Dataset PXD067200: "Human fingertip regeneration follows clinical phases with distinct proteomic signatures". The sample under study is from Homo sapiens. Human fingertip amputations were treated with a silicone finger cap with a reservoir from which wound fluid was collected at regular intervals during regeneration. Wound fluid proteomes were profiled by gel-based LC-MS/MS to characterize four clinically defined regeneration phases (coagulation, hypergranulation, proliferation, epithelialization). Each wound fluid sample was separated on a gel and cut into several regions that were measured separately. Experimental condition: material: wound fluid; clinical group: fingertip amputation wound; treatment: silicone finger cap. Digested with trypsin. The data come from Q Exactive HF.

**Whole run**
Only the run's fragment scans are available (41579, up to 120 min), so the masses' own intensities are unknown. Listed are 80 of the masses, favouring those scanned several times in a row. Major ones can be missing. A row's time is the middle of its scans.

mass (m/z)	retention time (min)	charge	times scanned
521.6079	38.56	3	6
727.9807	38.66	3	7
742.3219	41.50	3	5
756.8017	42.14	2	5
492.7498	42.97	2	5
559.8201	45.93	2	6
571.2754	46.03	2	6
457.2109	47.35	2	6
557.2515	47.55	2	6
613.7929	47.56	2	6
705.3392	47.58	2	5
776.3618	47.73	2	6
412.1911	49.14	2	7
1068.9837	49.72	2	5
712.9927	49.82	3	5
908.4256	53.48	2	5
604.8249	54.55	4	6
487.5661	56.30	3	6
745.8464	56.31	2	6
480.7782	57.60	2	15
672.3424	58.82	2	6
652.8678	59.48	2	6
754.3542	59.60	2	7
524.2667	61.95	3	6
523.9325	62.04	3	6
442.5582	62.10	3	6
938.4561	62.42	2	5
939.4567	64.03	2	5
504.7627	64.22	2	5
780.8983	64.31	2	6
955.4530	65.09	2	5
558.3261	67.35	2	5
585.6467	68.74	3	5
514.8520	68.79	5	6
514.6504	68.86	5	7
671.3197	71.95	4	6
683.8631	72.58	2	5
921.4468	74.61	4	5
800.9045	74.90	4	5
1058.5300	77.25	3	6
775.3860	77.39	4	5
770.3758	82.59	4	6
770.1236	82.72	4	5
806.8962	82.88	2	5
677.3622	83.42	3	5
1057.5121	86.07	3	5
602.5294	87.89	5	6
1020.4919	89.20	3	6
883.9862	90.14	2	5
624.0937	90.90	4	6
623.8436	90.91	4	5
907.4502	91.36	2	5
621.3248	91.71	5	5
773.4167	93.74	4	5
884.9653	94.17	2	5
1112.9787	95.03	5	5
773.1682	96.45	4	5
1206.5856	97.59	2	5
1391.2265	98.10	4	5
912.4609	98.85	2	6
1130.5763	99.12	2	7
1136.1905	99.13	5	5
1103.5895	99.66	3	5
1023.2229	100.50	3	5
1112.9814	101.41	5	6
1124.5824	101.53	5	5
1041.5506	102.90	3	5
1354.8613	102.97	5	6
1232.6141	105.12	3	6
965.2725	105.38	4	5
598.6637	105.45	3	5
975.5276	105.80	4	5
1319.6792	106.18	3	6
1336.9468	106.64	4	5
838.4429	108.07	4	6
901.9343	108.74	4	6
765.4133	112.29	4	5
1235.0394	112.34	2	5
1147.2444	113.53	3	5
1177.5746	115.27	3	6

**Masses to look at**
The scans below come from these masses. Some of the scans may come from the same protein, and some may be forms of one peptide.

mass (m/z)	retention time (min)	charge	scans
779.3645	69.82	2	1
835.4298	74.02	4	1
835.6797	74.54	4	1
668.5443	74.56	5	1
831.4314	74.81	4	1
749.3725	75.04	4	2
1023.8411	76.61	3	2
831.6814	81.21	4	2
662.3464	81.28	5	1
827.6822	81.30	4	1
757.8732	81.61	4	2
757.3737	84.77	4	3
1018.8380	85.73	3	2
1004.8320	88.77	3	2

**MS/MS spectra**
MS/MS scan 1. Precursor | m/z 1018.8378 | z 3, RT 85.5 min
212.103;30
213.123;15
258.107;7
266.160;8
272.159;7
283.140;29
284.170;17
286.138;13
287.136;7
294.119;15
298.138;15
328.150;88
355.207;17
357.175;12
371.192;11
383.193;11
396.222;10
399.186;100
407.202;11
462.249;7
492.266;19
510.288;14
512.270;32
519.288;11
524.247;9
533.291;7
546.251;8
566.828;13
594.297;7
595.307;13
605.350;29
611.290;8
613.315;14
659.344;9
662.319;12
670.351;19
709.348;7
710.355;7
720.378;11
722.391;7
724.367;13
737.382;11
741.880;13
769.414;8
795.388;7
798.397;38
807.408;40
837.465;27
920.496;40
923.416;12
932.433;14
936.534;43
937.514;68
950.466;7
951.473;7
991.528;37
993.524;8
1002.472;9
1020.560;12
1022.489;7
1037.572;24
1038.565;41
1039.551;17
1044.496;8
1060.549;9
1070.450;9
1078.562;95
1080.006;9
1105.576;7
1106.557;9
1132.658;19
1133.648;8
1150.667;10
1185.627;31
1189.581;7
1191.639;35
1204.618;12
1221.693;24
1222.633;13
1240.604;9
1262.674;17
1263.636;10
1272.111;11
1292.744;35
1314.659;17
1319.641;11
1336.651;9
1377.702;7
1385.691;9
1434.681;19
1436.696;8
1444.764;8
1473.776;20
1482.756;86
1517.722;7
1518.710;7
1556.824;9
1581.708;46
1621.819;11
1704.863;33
Ions assigned: int. PN 212.103; b2 213.123; int. ADA 258.107; y2-H2O 266.160; int. ALS 272.159; int. PNA 283.140; y2 284.170; int. TNA 287.136; b3 328.150; y3 355.207; a4 371.192; int. PNAL 396.222; b4 399.186; y4 492.266; b5 512.270; b12-NH3(2+) 594.297; b6-H2O 595.307; y5 605.350; b6 613.315; b7-H2O 709.348; y6 720.378; y14(2+) 737.382; b8 798.397; y7 807.408; y8 920.496; b18-H2O(2+) 923.416; b18(2+) 932.433; b10-NH3 951.473; y9 991.528; y10-H2O 1060.549; y10 1078.562; y11 1191.639; b12 1204.618; y12 1262.674; y24(2+) 1272.111; b13 1319.641; b14 1434.681; y14 1473.776; b15-CH4SO 1517.722; b15 1581.708
Peptide candidates:
1. [Acetyl]-VADALTNAVAHVDDM[Oxidation]PNALSALSDLHAHK (90%)
Protein: Hemoglobin subunit alpha (HBA1, P69905) (or a close relative)

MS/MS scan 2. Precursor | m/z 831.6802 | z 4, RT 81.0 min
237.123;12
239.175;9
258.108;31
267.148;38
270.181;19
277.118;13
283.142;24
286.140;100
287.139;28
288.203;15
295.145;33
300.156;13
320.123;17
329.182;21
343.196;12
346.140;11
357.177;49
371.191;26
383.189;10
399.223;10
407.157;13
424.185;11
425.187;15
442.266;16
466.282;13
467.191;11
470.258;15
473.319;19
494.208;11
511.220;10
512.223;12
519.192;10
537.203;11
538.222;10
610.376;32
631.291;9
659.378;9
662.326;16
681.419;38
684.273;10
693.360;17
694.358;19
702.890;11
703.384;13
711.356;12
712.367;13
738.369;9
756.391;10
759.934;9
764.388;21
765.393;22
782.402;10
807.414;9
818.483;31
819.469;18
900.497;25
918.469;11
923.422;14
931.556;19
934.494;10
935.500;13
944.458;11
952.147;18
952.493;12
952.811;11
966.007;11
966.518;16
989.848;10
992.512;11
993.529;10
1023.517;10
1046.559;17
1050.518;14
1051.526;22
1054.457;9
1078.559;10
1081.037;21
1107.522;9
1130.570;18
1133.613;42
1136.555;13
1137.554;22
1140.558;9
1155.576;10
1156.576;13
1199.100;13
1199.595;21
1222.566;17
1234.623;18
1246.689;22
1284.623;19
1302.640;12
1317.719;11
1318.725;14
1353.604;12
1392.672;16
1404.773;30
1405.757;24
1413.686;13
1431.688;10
Ions assigned: int. ADA 258.108; int. PNA 283.142; b3 286.140; y2 288.203; int. DAL 300.156; a4 329.182; int. ALSA 343.196; b4 357.177; int. ADAL 371.191; a5 442.266; int. HVDD 467.191; b5 470.258; y12(2+) 703.384; b8-H2O 738.369; b8 756.391; y13(2+) 759.934; y6 819.469; y25(3+) 918.469; y26(3+) 952.147; y17(2+) 966.518; y27(3+) 989.848; b30(3+) 1050.518; b23-NH3(2+) 1130.570; y21(2+) 1199.595; y11 1318.725; b14 1392.672; y12 1405.757
Peptide candidates:
1. VADALTNAVAHVDDMPNALSALSDLHAHK[Carboxymethyl]LR (35%)
2. something unlisted (65%)
Protein: Hemoglobin subunit alpha (HBA1, P69905) (or a close relative), if the peptide is right

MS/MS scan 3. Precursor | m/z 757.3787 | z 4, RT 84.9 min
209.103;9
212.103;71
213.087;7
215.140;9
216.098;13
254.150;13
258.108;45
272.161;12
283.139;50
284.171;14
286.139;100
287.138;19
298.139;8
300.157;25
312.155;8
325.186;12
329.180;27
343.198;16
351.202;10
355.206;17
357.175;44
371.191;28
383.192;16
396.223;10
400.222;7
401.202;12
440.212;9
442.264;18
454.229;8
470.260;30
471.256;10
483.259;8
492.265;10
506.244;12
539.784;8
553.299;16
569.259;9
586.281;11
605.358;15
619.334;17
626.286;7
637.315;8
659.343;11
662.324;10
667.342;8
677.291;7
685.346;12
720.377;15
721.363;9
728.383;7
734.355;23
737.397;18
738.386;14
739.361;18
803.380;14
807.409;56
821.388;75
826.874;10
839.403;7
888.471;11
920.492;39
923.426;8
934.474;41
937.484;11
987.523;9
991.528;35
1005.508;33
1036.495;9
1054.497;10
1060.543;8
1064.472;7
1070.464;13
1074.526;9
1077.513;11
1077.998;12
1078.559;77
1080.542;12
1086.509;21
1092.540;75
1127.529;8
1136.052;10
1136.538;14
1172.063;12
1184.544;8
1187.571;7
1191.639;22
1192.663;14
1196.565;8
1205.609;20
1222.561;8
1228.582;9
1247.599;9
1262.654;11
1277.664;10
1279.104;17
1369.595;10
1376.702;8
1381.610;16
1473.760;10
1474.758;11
Ions assigned: none
Peptide candidates: no peptide assigned

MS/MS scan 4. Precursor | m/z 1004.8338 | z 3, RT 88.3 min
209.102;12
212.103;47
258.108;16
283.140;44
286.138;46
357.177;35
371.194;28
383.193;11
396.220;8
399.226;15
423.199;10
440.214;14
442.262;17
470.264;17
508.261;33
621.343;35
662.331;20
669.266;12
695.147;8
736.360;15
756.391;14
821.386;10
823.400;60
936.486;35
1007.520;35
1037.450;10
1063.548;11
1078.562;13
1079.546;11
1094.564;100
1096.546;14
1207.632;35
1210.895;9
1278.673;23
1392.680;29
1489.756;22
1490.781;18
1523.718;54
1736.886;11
Ions assigned: int. AH 209.102; int. PN 212.103; int. ADA 258.108; y2-NH3 283.140; b3 286.138; b4 357.177; int. ADAL 371.194; int. PNAL 396.220; int. AHVD 423.199; a5 442.262; b5 470.264; y4 508.261; y5 621.343; y6 736.360; b8 756.391; y7 823.400; y8 936.486; y9 1007.520; b11 1063.548; y10 1094.564; y11 1207.632; y12 1278.673; b14 1392.680; y14 1489.756; b15 1523.718
Peptide candidates:
1. VADALTNAVAHVDDMPNALSALSDLHAH[Oxidation]K (35%)
2. VADALTNAVAHVDDMPNALSALSDLH[Oxidation]AHK (35%)
3. something unlisted (30%)
The site of the modification is ambiguous.
Protein: Hemoglobin subunit alpha (HBA1, P69905) (or a close relative), if the peptide is right

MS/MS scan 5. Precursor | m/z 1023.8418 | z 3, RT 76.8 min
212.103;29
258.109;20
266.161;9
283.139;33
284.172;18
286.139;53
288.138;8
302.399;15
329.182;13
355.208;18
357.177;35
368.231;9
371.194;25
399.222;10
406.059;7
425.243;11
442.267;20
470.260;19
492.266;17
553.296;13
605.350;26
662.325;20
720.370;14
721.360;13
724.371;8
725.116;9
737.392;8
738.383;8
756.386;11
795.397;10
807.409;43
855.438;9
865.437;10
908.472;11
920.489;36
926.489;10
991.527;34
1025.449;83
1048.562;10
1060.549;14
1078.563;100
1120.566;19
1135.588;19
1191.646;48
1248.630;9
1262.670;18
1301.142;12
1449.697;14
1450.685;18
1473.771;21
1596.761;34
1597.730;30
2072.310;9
Compared with scan 1, the neutral mass is about 15.01 Da heavier. Shared peaks include scan 1's y7, y8, y9, y10, y11, y12, y14 and y14(2+). Moved by the same mass: scan 1's b14 to 1449.697.
Ions assigned: int. PN 212.103; int. ADA 258.109; y2-H2O 266.161; int. PNA 283.139; y2 284.172; b3 286.139; a4 329.182; y3 355.208; b4 357.177; int. ADAL 371.194; a5 442.267; b5 470.260; y4 492.266; b6-H2O 553.296; y5 605.350; y6 720.370; y14(2+) 737.392; b8-H2O 738.383; b8 756.386; y7 807.409; b10-H2O 908.472; y8 920.489; b10 926.489; y9 991.527; y10-H2O 1060.549; y10 1078.563; b11 1120.566; y11 1191.646; y12 1262.670; b14 1449.697; y14 1473.771
Peptide candidates:
1. VADALTNAVAH[Carbamidomethyl]VDDM[Oxidation]PNALSALSDLHAHK (65%)
2. something unlisted (35%)
Protein: Hemoglobin subunit alpha (HBA1, P69905) (or a close relative), if the peptide is right

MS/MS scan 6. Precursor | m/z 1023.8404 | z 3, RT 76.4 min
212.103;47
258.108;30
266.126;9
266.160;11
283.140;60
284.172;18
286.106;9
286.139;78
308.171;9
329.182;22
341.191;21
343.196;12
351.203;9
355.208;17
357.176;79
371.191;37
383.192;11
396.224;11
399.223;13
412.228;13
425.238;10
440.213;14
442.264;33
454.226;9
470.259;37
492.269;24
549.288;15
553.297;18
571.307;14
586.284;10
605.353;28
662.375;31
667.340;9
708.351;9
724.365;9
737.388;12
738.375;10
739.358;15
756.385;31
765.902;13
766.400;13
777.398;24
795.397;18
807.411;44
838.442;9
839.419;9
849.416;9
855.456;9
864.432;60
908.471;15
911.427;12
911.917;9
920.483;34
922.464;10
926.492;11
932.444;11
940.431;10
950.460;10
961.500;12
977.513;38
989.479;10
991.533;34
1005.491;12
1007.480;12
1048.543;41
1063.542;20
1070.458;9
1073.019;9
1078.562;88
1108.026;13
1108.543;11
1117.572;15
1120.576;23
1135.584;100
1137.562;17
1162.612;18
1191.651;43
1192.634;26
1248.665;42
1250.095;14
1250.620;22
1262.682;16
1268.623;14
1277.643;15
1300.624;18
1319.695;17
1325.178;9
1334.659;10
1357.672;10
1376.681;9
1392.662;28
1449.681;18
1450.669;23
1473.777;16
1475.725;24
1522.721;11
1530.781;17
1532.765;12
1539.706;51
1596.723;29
Ions assigned: int. PN 212.103; int. ADA 258.108; int. H[Carbamidomethyl]A 266.126; y2-H2O 266.160; int. PNA 283.140; y2 284.172; b3 286.139; int. LH[Carbamidomethyl] 308.171; a4 329.182; int. ALSA 343.196; y3 355.208; b4 357.176; int. ADAL 371.191; int. PNAL 396.224; a5 442.264; b5 470.259; y4 549.288; b6-H2O 553.297; b6 571.307; y5 662.375; b7-H2O 667.340; b8-H2O 738.375; b8-NH3 739.358; b8 756.385; y14(2+) 765.902; y14(2+) M+1 766.400; y6 777.398; y15(2+) 839.419; b9 855.456; y7 864.432; b10-H2O 908.471; b18(2+) 911.427; b10 926.492; y8 977.513; y9 1048.543; b11 1063.542; y20(2+) 1108.026; y10-H2O 1117.572; y10 1135.584; b12 1162.612; y11 1248.665; y23(2+) 1250.095; y24-CH4SO(2+) 1268.623; b13 1277.643; y24(2+) 1300.624; y12 1319.695; b14 1392.662; y14 1530.781; b15 1539.706
Peptide candidates:
1. VADALTNAVAHVDDM[Oxidation]PNALSALSDLH[Carbamidomethyl]AHK (45%)
2. VADALTNAVAHVDDM[Oxidation]PNALSALSDLHAH[Carbamidomethyl]K (20%)
3. VADALTNAVAHVDDM[Oxidation]PNALSALSD[Carbamidomethyl]LHAHK (10%)
4. something unlisted (25%)
The site of the modification is ambiguous.
Protein: Hemoglobin subunit alpha (HBA1, P69905) (or a close relative), if the peptide is right

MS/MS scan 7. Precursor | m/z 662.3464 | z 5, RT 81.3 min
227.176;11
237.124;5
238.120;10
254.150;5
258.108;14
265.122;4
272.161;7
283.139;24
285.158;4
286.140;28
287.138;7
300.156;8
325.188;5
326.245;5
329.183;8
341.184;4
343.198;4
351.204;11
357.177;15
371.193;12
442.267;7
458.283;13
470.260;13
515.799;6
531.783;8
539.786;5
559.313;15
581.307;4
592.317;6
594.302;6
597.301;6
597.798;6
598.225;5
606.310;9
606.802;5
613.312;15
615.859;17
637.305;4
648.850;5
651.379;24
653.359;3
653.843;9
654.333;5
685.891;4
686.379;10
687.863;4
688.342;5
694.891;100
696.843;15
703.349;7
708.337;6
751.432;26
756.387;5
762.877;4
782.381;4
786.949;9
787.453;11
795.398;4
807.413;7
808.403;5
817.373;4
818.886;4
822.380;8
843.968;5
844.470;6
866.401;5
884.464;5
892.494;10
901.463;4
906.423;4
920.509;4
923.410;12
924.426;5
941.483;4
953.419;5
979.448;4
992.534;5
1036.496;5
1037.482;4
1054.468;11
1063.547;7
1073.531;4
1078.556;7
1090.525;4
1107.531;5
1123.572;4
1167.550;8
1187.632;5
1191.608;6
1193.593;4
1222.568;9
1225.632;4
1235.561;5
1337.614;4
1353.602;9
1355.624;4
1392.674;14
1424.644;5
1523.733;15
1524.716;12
Ions assigned: b3 286.140; y5-NH3(2+) 325.188; a4 329.183; b4 357.177; a5 442.267; b5 470.260; y12-H2O(2+) 686.379; b14(2+) 696.843; b8 756.387; y14(2+) 787.453; y15(2+) 844.470; y16-NH3(2+) 884.464; b11 1063.547; y19(2+) 1073.531; y21(2+) 1191.608; b14 1392.674; b15 1523.733
Peptide candidates:
1. VADALTNAVAHVDDMPNALSALSDLHAHK[Acetyl]LR (35%)
2. something unlisted (65%)
Protein: Hemoglobin subunit alpha (HBA1, P69905) (or a close relative), if the peptide is right

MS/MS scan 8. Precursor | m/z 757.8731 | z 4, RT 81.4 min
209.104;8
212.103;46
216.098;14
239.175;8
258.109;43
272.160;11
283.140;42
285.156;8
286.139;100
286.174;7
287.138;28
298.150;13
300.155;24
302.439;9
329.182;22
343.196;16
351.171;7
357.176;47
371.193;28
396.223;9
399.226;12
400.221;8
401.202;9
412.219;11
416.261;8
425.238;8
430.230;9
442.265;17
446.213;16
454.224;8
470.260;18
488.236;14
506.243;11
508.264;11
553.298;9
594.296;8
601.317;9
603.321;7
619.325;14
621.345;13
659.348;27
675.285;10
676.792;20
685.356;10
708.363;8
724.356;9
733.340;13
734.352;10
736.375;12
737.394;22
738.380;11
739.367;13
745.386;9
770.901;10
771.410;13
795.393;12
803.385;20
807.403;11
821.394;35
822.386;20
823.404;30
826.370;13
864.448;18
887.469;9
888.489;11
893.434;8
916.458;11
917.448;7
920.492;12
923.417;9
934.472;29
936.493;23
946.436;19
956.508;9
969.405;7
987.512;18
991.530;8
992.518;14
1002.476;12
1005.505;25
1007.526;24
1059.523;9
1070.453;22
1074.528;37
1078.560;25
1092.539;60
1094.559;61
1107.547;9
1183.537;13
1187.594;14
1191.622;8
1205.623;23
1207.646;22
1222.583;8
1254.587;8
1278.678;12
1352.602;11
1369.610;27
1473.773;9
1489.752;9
Ions assigned: int. ADA 258.109; int. ALS 272.160; y2-NH3 283.140; int. NAV 285.156; b3 286.139; int. ALT 286.174; int. DAL 300.155; a4 329.182; int. ALSA 343.196; b4 357.176; int. ADAL 371.193; int. PNAL 396.223; int. ALTN 400.221; int. DALT 401.202; a5 442.265; b5 470.260; y4 508.264; b6-H2O 553.298; y5 621.345; b7 685.356; y6 736.375; b8-H2O 738.380; b8-NH3 739.367; y14(2+) 745.386; y7 823.404; y8 936.493; b20-H2O(2+) 1002.476; y9 1007.526; y10 1094.559; y11 1207.646; y12 1278.678
Peptide candidates:
1. VADALTNAVAHVDDM[Oxidation]PNALSALSDLHAH[Oxidation]K (35%)
2. VADALTNAVAHVDDM[Oxidation]PNALSALSDLH[Oxidation]AHK (35%)
3. something unlisted (30%)
The site of the modification is ambiguous.
Protein: Hemoglobin subunit alpha (HBA1, P69905) (or a close relative), if the peptide is right

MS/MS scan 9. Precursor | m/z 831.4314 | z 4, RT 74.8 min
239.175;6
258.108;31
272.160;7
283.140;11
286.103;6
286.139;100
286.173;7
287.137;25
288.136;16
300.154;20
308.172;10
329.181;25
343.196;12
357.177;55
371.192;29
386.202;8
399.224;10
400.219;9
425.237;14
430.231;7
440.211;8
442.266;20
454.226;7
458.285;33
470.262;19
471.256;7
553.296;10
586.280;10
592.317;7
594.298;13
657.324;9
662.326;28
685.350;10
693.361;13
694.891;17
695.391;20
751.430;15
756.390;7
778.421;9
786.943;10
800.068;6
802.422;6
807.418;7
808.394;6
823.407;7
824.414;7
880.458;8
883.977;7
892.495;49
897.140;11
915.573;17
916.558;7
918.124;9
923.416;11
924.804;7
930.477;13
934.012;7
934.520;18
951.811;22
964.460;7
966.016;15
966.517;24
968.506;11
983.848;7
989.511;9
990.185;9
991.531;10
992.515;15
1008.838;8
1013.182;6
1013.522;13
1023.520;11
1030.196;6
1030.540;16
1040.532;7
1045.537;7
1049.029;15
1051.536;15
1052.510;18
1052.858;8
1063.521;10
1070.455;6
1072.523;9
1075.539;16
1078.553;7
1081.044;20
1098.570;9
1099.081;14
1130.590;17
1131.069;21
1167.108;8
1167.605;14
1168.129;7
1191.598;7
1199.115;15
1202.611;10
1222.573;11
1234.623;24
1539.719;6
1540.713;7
Ions assigned: int. ADA 258.108; int. ALS 272.160; int. PNA 283.140; b3 286.139; int. ALT 286.173; int. DAL 300.154; int. VAH 308.172; a4 329.181; int. ALSA 343.196; b4 357.177; int. ADAL 371.192; int. TNAV 386.202; int. ALTN 400.219; a5 442.266; b5 470.262; b6-H2O 553.296; b7 685.350; b8 756.390; y22(3+) 823.407; y25(3+) 918.124; y26(3+) 951.811; y17(2+) 966.016; y17(2+) M+1 966.517; y27(3+) 989.511; y28(3+) 1013.182; y28(3+) M+1 1013.522; y18(2+) 1023.520; b11-H2O 1045.537; y29(3+) 1051.536; y19-NH3(2+) 1072.523; y19(2+) 1081.044; y20(2+) 1130.590; y21(2+) 1199.115; y22(2+) 1234.623
Peptide candidates:
1. VADALTNAVAHVDDMPNALSALSDLH[Carbamidomethyl]AHKLR (10%)
2. VADALTNAVAHVDDMPNALSALSDLHAH[Carbamidomethyl]KLR (10%)
3. VADALTNAVAHVDDMPNALSALSDLHAHK[Carbamidomethyl]LR (10%)
4. something unlisted (70%)
The site of the modification is ambiguous.
Protein: Hemoglobin subunit alpha (HBA1, P69905) (or a close relative), if the peptide is right

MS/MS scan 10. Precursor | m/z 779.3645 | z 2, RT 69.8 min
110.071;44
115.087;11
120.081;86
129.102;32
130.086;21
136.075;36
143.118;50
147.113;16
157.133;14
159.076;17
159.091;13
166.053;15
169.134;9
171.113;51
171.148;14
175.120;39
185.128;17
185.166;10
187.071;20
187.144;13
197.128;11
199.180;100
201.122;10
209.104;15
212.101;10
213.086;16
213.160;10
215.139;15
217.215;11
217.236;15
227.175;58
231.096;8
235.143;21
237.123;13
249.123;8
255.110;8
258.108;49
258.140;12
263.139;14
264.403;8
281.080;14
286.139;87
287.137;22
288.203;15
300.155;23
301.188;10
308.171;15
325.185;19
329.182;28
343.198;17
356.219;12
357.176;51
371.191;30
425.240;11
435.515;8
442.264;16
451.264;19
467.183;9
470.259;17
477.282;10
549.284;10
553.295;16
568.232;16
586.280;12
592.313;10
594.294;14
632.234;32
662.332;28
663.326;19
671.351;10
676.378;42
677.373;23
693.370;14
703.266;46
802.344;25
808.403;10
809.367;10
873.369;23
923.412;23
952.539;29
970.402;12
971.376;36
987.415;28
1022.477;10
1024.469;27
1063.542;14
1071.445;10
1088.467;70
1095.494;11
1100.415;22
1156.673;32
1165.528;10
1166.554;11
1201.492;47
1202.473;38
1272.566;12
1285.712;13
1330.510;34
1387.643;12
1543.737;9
Ions assigned: Imm-H 110.071; a2 143.118; y1 166.053; b2 171.113; int. ADA 258.108; y2 281.080; b3 286.139; int. TNA 287.137; int. DAL 300.155; int. VAH 308.171; a4 329.182; b4 357.176; int. ADAL 371.191; a5 442.264; b5 470.259; b6-H2O 553.295; y5-CH4SO 568.232; y5 632.234; y6 703.266; y7 802.344; y8 873.369; y9-NH3 970.402; y9 987.415; y10-CH4SO 1024.469; b11 1063.542; y10-NH3 1071.445; y10 1088.467
Peptide candidates:
1. VADALTNAVAHVDDM[Oxidation] (99%)
Protein: Hemoglobin subunit alpha (HBA1, P69905) (or a close relative)

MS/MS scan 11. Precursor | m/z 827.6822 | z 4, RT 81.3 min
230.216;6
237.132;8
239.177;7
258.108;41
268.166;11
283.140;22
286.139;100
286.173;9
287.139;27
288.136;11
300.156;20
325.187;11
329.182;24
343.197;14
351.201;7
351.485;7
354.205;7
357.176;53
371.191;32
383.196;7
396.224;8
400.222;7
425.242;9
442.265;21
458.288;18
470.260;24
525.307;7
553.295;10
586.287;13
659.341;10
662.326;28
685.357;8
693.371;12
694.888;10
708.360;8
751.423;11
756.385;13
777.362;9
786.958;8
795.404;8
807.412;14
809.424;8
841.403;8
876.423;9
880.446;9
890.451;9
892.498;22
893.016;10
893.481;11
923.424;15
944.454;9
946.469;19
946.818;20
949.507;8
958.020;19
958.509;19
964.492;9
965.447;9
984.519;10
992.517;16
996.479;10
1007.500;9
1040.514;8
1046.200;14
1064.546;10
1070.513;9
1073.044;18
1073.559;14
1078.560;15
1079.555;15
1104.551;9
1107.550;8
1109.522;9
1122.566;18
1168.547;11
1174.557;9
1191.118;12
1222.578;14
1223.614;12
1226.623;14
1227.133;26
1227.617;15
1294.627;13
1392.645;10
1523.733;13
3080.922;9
Ions assigned: int. ADA 258.108; int. ALT-H2O 268.166; int. PNA 283.140; b3 286.139; int. ALT 286.173; int. DAL 300.156; a4 329.182; int. ALSA 343.197; b4 357.176; int. ADAL 371.191; int. PNAL 396.224; a5 442.265; b5 470.260; y14(3+) 525.307; b6-H2O 553.295; b7 685.357; b8 756.385; y16(2+) 893.016; y26(3+) 946.818; y17-H2O(2+) 949.507; y27(3+) 984.519; b29(3+) 1007.500; y19-H2O(2+) 1064.546; y19(2+) 1073.559; y22(2+) 1227.133; b15 1523.733
Peptide candidates:
1. VADALTNAVAHVDDMPNALSALSDLHAHK[Trimethyl]LR (30%)
2. something unlisted (70%)
Protein: Hemoglobin subunit alpha (HBA1, P69905) (or a close relative), if the peptide is right

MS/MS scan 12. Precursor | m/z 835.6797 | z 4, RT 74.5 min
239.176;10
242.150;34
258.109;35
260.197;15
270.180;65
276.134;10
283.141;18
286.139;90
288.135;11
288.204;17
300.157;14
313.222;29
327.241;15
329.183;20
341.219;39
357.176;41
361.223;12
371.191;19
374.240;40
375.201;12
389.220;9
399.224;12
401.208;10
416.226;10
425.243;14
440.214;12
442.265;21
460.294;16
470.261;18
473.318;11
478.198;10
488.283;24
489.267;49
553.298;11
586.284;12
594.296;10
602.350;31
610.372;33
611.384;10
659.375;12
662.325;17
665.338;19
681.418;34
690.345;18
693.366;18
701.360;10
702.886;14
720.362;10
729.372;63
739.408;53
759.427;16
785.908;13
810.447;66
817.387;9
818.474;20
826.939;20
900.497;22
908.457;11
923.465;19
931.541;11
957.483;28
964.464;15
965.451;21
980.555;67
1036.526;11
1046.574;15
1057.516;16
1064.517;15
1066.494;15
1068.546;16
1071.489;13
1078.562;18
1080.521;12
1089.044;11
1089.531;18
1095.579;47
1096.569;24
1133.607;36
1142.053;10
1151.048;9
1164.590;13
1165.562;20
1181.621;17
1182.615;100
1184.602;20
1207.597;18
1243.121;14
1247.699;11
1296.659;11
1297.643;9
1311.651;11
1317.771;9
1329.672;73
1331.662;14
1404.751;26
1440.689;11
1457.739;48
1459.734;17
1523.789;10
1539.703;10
Ions assigned: b3 286.139; y2 288.204; a4 329.183; b4 357.176; a5 442.265; b5 470.261; b6-H2O 553.298; y26(3+) 957.483; y19-H2O(2+) 1080.521; y19(2+) 1089.531; y21(2+) 1207.597; y22(2+) 1243.121; y10 1247.699; b26(2+) 1329.672; b15 1539.703
Peptide candidates:
1. VADALTNAVAHVDDM[Oxidation]PNALSALSDLHAHK[Carboxymethyl]LR (30%)
2. something unlisted (70%)
Protein: Hemoglobin subunit alpha (HBA1, P69905) (or a close relative), if the peptide is right

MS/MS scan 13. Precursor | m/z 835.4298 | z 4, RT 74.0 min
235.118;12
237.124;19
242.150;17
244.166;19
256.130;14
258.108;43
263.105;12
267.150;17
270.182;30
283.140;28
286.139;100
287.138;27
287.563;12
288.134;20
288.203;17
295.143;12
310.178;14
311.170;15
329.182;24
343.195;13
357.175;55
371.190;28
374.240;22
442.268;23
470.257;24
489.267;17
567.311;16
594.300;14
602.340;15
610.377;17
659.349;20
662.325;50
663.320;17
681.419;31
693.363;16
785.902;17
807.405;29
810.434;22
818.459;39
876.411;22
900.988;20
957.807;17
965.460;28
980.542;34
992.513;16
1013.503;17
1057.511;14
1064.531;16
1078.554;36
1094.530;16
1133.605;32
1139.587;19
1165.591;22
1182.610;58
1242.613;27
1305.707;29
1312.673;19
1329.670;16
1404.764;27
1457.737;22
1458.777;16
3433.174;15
Ions assigned: int. AVA 242.150; int. ADA 258.108; int. PNA 283.140; b3 286.139; y2 288.203; a4 329.182; int. ALSA 343.195; b4 357.175; int. ADAL 371.190; a5 442.268; b5 470.257; y9(2+) 567.311; y4 610.377; y5 681.419; y6 818.459; b22-H2O(2+) 1094.530; y9 1133.605; y22(2+) 1242.613; y12 1404.764
Peptide candidates:
1. VADALTNAVAHVDDM[Oxidation]PNALSALSDLHAHK[Carbamidomethyl]LR (20%)
2. VADALTNAVAHVDDM[Oxidation]PNALSALSDLHAH[Carbamidomethyl]KLR (20%)
3. something unlisted (60%)
The site of the modification is ambiguous.
Protein: Hemoglobin subunit alpha (HBA1, P69905) (or a close relative), if the peptide is right

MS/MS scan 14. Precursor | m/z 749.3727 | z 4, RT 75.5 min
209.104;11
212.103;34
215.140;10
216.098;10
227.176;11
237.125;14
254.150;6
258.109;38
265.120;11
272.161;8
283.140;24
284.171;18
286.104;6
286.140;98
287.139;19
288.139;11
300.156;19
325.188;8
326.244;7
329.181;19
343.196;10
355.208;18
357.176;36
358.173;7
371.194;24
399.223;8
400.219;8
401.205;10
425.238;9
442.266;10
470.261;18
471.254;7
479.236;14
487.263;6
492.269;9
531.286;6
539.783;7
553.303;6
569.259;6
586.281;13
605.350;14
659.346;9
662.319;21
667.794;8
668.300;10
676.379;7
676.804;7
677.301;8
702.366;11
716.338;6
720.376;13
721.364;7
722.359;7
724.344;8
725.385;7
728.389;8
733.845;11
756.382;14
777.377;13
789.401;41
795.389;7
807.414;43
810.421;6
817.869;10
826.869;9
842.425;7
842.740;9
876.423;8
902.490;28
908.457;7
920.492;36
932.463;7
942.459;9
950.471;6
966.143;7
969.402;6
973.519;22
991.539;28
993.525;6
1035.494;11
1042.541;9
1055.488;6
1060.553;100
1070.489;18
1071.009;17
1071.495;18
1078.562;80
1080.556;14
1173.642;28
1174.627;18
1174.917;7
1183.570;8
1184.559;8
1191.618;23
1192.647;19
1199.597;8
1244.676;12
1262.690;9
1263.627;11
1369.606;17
Ions assigned: none
Peptide candidates: no confident match

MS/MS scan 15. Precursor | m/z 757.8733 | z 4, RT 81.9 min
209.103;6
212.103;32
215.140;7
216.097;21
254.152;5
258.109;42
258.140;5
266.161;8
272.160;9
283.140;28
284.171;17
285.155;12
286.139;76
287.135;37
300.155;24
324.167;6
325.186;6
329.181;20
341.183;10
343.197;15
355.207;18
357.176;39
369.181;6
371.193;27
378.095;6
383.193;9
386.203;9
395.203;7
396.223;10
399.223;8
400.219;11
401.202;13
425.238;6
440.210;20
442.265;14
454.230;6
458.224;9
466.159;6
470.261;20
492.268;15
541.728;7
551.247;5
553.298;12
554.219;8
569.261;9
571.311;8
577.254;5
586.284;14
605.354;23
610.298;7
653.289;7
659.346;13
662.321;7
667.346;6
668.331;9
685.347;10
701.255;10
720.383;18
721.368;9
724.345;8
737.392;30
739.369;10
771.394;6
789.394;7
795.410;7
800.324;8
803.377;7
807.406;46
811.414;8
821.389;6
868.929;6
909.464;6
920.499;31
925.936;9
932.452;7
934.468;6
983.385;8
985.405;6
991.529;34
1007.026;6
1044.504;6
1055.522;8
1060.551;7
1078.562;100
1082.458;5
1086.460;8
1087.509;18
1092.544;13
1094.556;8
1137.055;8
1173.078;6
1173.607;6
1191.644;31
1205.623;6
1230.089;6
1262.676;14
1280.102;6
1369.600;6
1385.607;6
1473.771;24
Relative to scan 1, this peptide measures about 26.03 Da lighter. The peaks in common include that scan's y7, y8, y9, y10, y11, y12, y14 and y14(2+).
Ions assigned: int. HA 209.103; int. PN 212.103; int. LT 215.140; int. TN 216.097; int. ALS-H2O 254.152; int. ADA 258.109; a3 258.140; y2-H2O 266.161; int. ALS 272.160; int. PNA 283.140; y2 284.171; int. NAV 285.155; b3 286.139; int. TNA 287.135; int. DAL 300.155; int. VAH[Oxidation] 324.167; a4 329.181; int. ALSA 343.197; y3 355.207; b4 357.176; int. ADAL 371.193; int. DDM[Oxidation] 378.095; int. TNAV 386.203; y7-H2O(2+) 395.203; int. PNAL 396.223; int. ALTN 400.219; int. DALT 401.202; a5 442.265; b5 470.261; y4 492.268; b6-H2O 553.298; b6 571.311; y5 605.354; b7-H2O 667.346; b7-NH3 668.331; b7 685.347; y6 720.383; y14(2+) 737.392; b8-NH3 739.369; y7-H2O 789.394; y7 807.406; b10-NH3 909.464; y8 920.499; y17(2+) 925.936; y9 991.529; y20-CH4SO(2+) 1055.522; y10-H2O 1060.551; y10 1078.562; y20(2+) 1087.509; y21(2+) 1137.055; y11 1191.644; y12 1262.676; y24(2+) 1280.102; y14 1473.771
Peptide candidates:
1. VADALTNAVAH[Oxidation]VDDM[Oxidation]PNALSALSDLHAHK (70%)
2. something unlisted (30%)
Protein: Hemoglobin subunit alpha (HBA1, P69905) (or a close relative), if the peptide is right

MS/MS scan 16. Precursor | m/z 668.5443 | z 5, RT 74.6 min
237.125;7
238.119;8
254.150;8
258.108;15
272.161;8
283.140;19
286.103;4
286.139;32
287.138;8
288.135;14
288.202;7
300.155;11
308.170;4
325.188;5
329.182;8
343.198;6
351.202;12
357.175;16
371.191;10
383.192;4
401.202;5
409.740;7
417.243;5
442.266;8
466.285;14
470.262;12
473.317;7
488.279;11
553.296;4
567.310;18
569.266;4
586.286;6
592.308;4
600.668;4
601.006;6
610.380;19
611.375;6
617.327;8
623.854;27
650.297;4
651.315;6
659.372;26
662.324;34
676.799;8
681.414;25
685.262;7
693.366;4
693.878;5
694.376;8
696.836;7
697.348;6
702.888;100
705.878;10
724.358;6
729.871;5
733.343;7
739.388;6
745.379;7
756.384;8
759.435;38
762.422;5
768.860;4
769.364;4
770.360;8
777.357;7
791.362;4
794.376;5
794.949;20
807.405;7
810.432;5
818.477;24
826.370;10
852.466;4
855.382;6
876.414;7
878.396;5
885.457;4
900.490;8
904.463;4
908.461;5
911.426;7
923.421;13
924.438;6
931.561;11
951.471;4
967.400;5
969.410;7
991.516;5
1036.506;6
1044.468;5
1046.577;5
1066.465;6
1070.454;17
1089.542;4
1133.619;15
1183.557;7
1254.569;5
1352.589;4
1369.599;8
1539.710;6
Compared with scan 10, the neutral mass is about 1780.97 Da heavier. The peaks in common include that scan's b3, b4 and b5.
Ions assigned: int. ALS-H2O 254.150; int. ADA 258.108; int. ALS 272.161; int. PNA 283.140; b3 286.139; y2 288.202; int. DAL 300.155; int. VAH 308.170; a4 329.182; int. ALSA 343.198; b4 357.175; int. ADAL 371.191; int. DALT 401.202; y6(2+) 409.740; a5 442.266; y7(2+) 466.285; b5 470.262; y3 473.317; b6-H2O 553.296; y9(2+) 567.310; y16(3+) 600.668; y16(3+) M+1 601.006; y4 610.380; y10(2+) 623.854; y11(2+) 659.372; y5 681.414; y12-H2O(2+) 693.878; y12-NH3(2+) 694.376; b14(2+) 696.836; y12(2+) 702.888; b8 756.384; y13(2+) 759.435; b15(2+) 770.360; y14(2+) 794.949; y6 818.477; y24(3+) 885.457; y16(2+) 900.490; b18(2+) 911.426; y7 931.561; y8 1046.577; y9 1133.619; b15 1539.710
Peptide candidates:
1. VADALTNAVAHVDDM[Oxidation]PNALSALSDLHAHK[Carbamidomethyl]LR (65%)
2. VADALTNAVAHVDDM[Oxidation]PNALSALSDLHAH[Carbamidomethyl]KLR (10%)
3. something unlisted (25%)
The site of the modification is ambiguous.
Protein: Hemoglobin subunit alpha (HBA1, P69905) (or a close relative), if the peptide is right

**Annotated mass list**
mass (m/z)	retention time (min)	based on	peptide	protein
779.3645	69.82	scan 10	VADALTNAVAHVDDM[Oxidation]	HBA1 (or a close relative)
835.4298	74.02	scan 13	VADALTNAVAHVDDM[Oxidation]PNALSALSDLHAHK[Carbamidomethyl]LR (only a guess)	HBA1 (or a close relative), if the peptide is right
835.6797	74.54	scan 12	VADALTNAVAHVDDM[Oxidation]PNALSALSDLHAHK[Carboxymethyl]LR (only a guess)	HBA1 (or a close relative), if the peptide is right
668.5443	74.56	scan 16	VADALTNAVAHVDDM[Oxidation]PNALSALSDLHAHK[Carbamidomethyl]LR (uncertain)	HBA1 (or a close relative), if the peptide is right
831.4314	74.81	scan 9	VADALTNAVAHVDDMPNALSALSDLH[Carbamidomethyl]AHKLR (only a guess)	HBA1 (or a close relative), if the peptide is right
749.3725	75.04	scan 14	unknown	-
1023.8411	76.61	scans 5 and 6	VADALTNAVAH[Carbamidomethyl]VDDM[Oxidation]PNALSALSDLHAHK (uncertain)	HBA1 (or a close relative), if the peptide is right
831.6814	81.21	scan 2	VADALTNAVAHVDDMPNALSALSDLHAHK[Carboxymethyl]LR (only a guess)	HBA1 (or a close relative), if the peptide is right
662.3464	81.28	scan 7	VADALTNAVAHVDDMPNALSALSDLHAHK[Acetyl]LR (only a guess)	HBA1 (or a close relative), if the peptide is right
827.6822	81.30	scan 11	VADALTNAVAHVDDMPNALSALSDLHAHK[Trimethyl]LR (only a guess)	HBA1 (or a close relative), if the peptide is right
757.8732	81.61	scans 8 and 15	VADALTNAVAH[Oxidation]VDDM[Oxidation]PNALSALSDLHAHK (uncertain)	HBA1 (or a close relative), if the peptide is right
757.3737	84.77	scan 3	unknown	-
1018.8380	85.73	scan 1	[Acetyl]-VADALTNAVAHVDDM[Oxidation]PNALSALSDLHAHK	HBA1 (or a close relative)
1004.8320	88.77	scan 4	VADALTNAVAHVDDMPNALSALSDLHAH[Oxidation]K (only a guess)	HBA1 (or a close relative), if the peptide is right

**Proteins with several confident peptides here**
- Scans 1 and 10: 2 peptides of Hemoglobin subunit alpha (HBA1, P69905). These scans cover residues 63-91 of its 142 residues. Scans 2, 4, 5, 6, 7, 8, 9, 11, 12, 13, 15 and 16 may belong here too.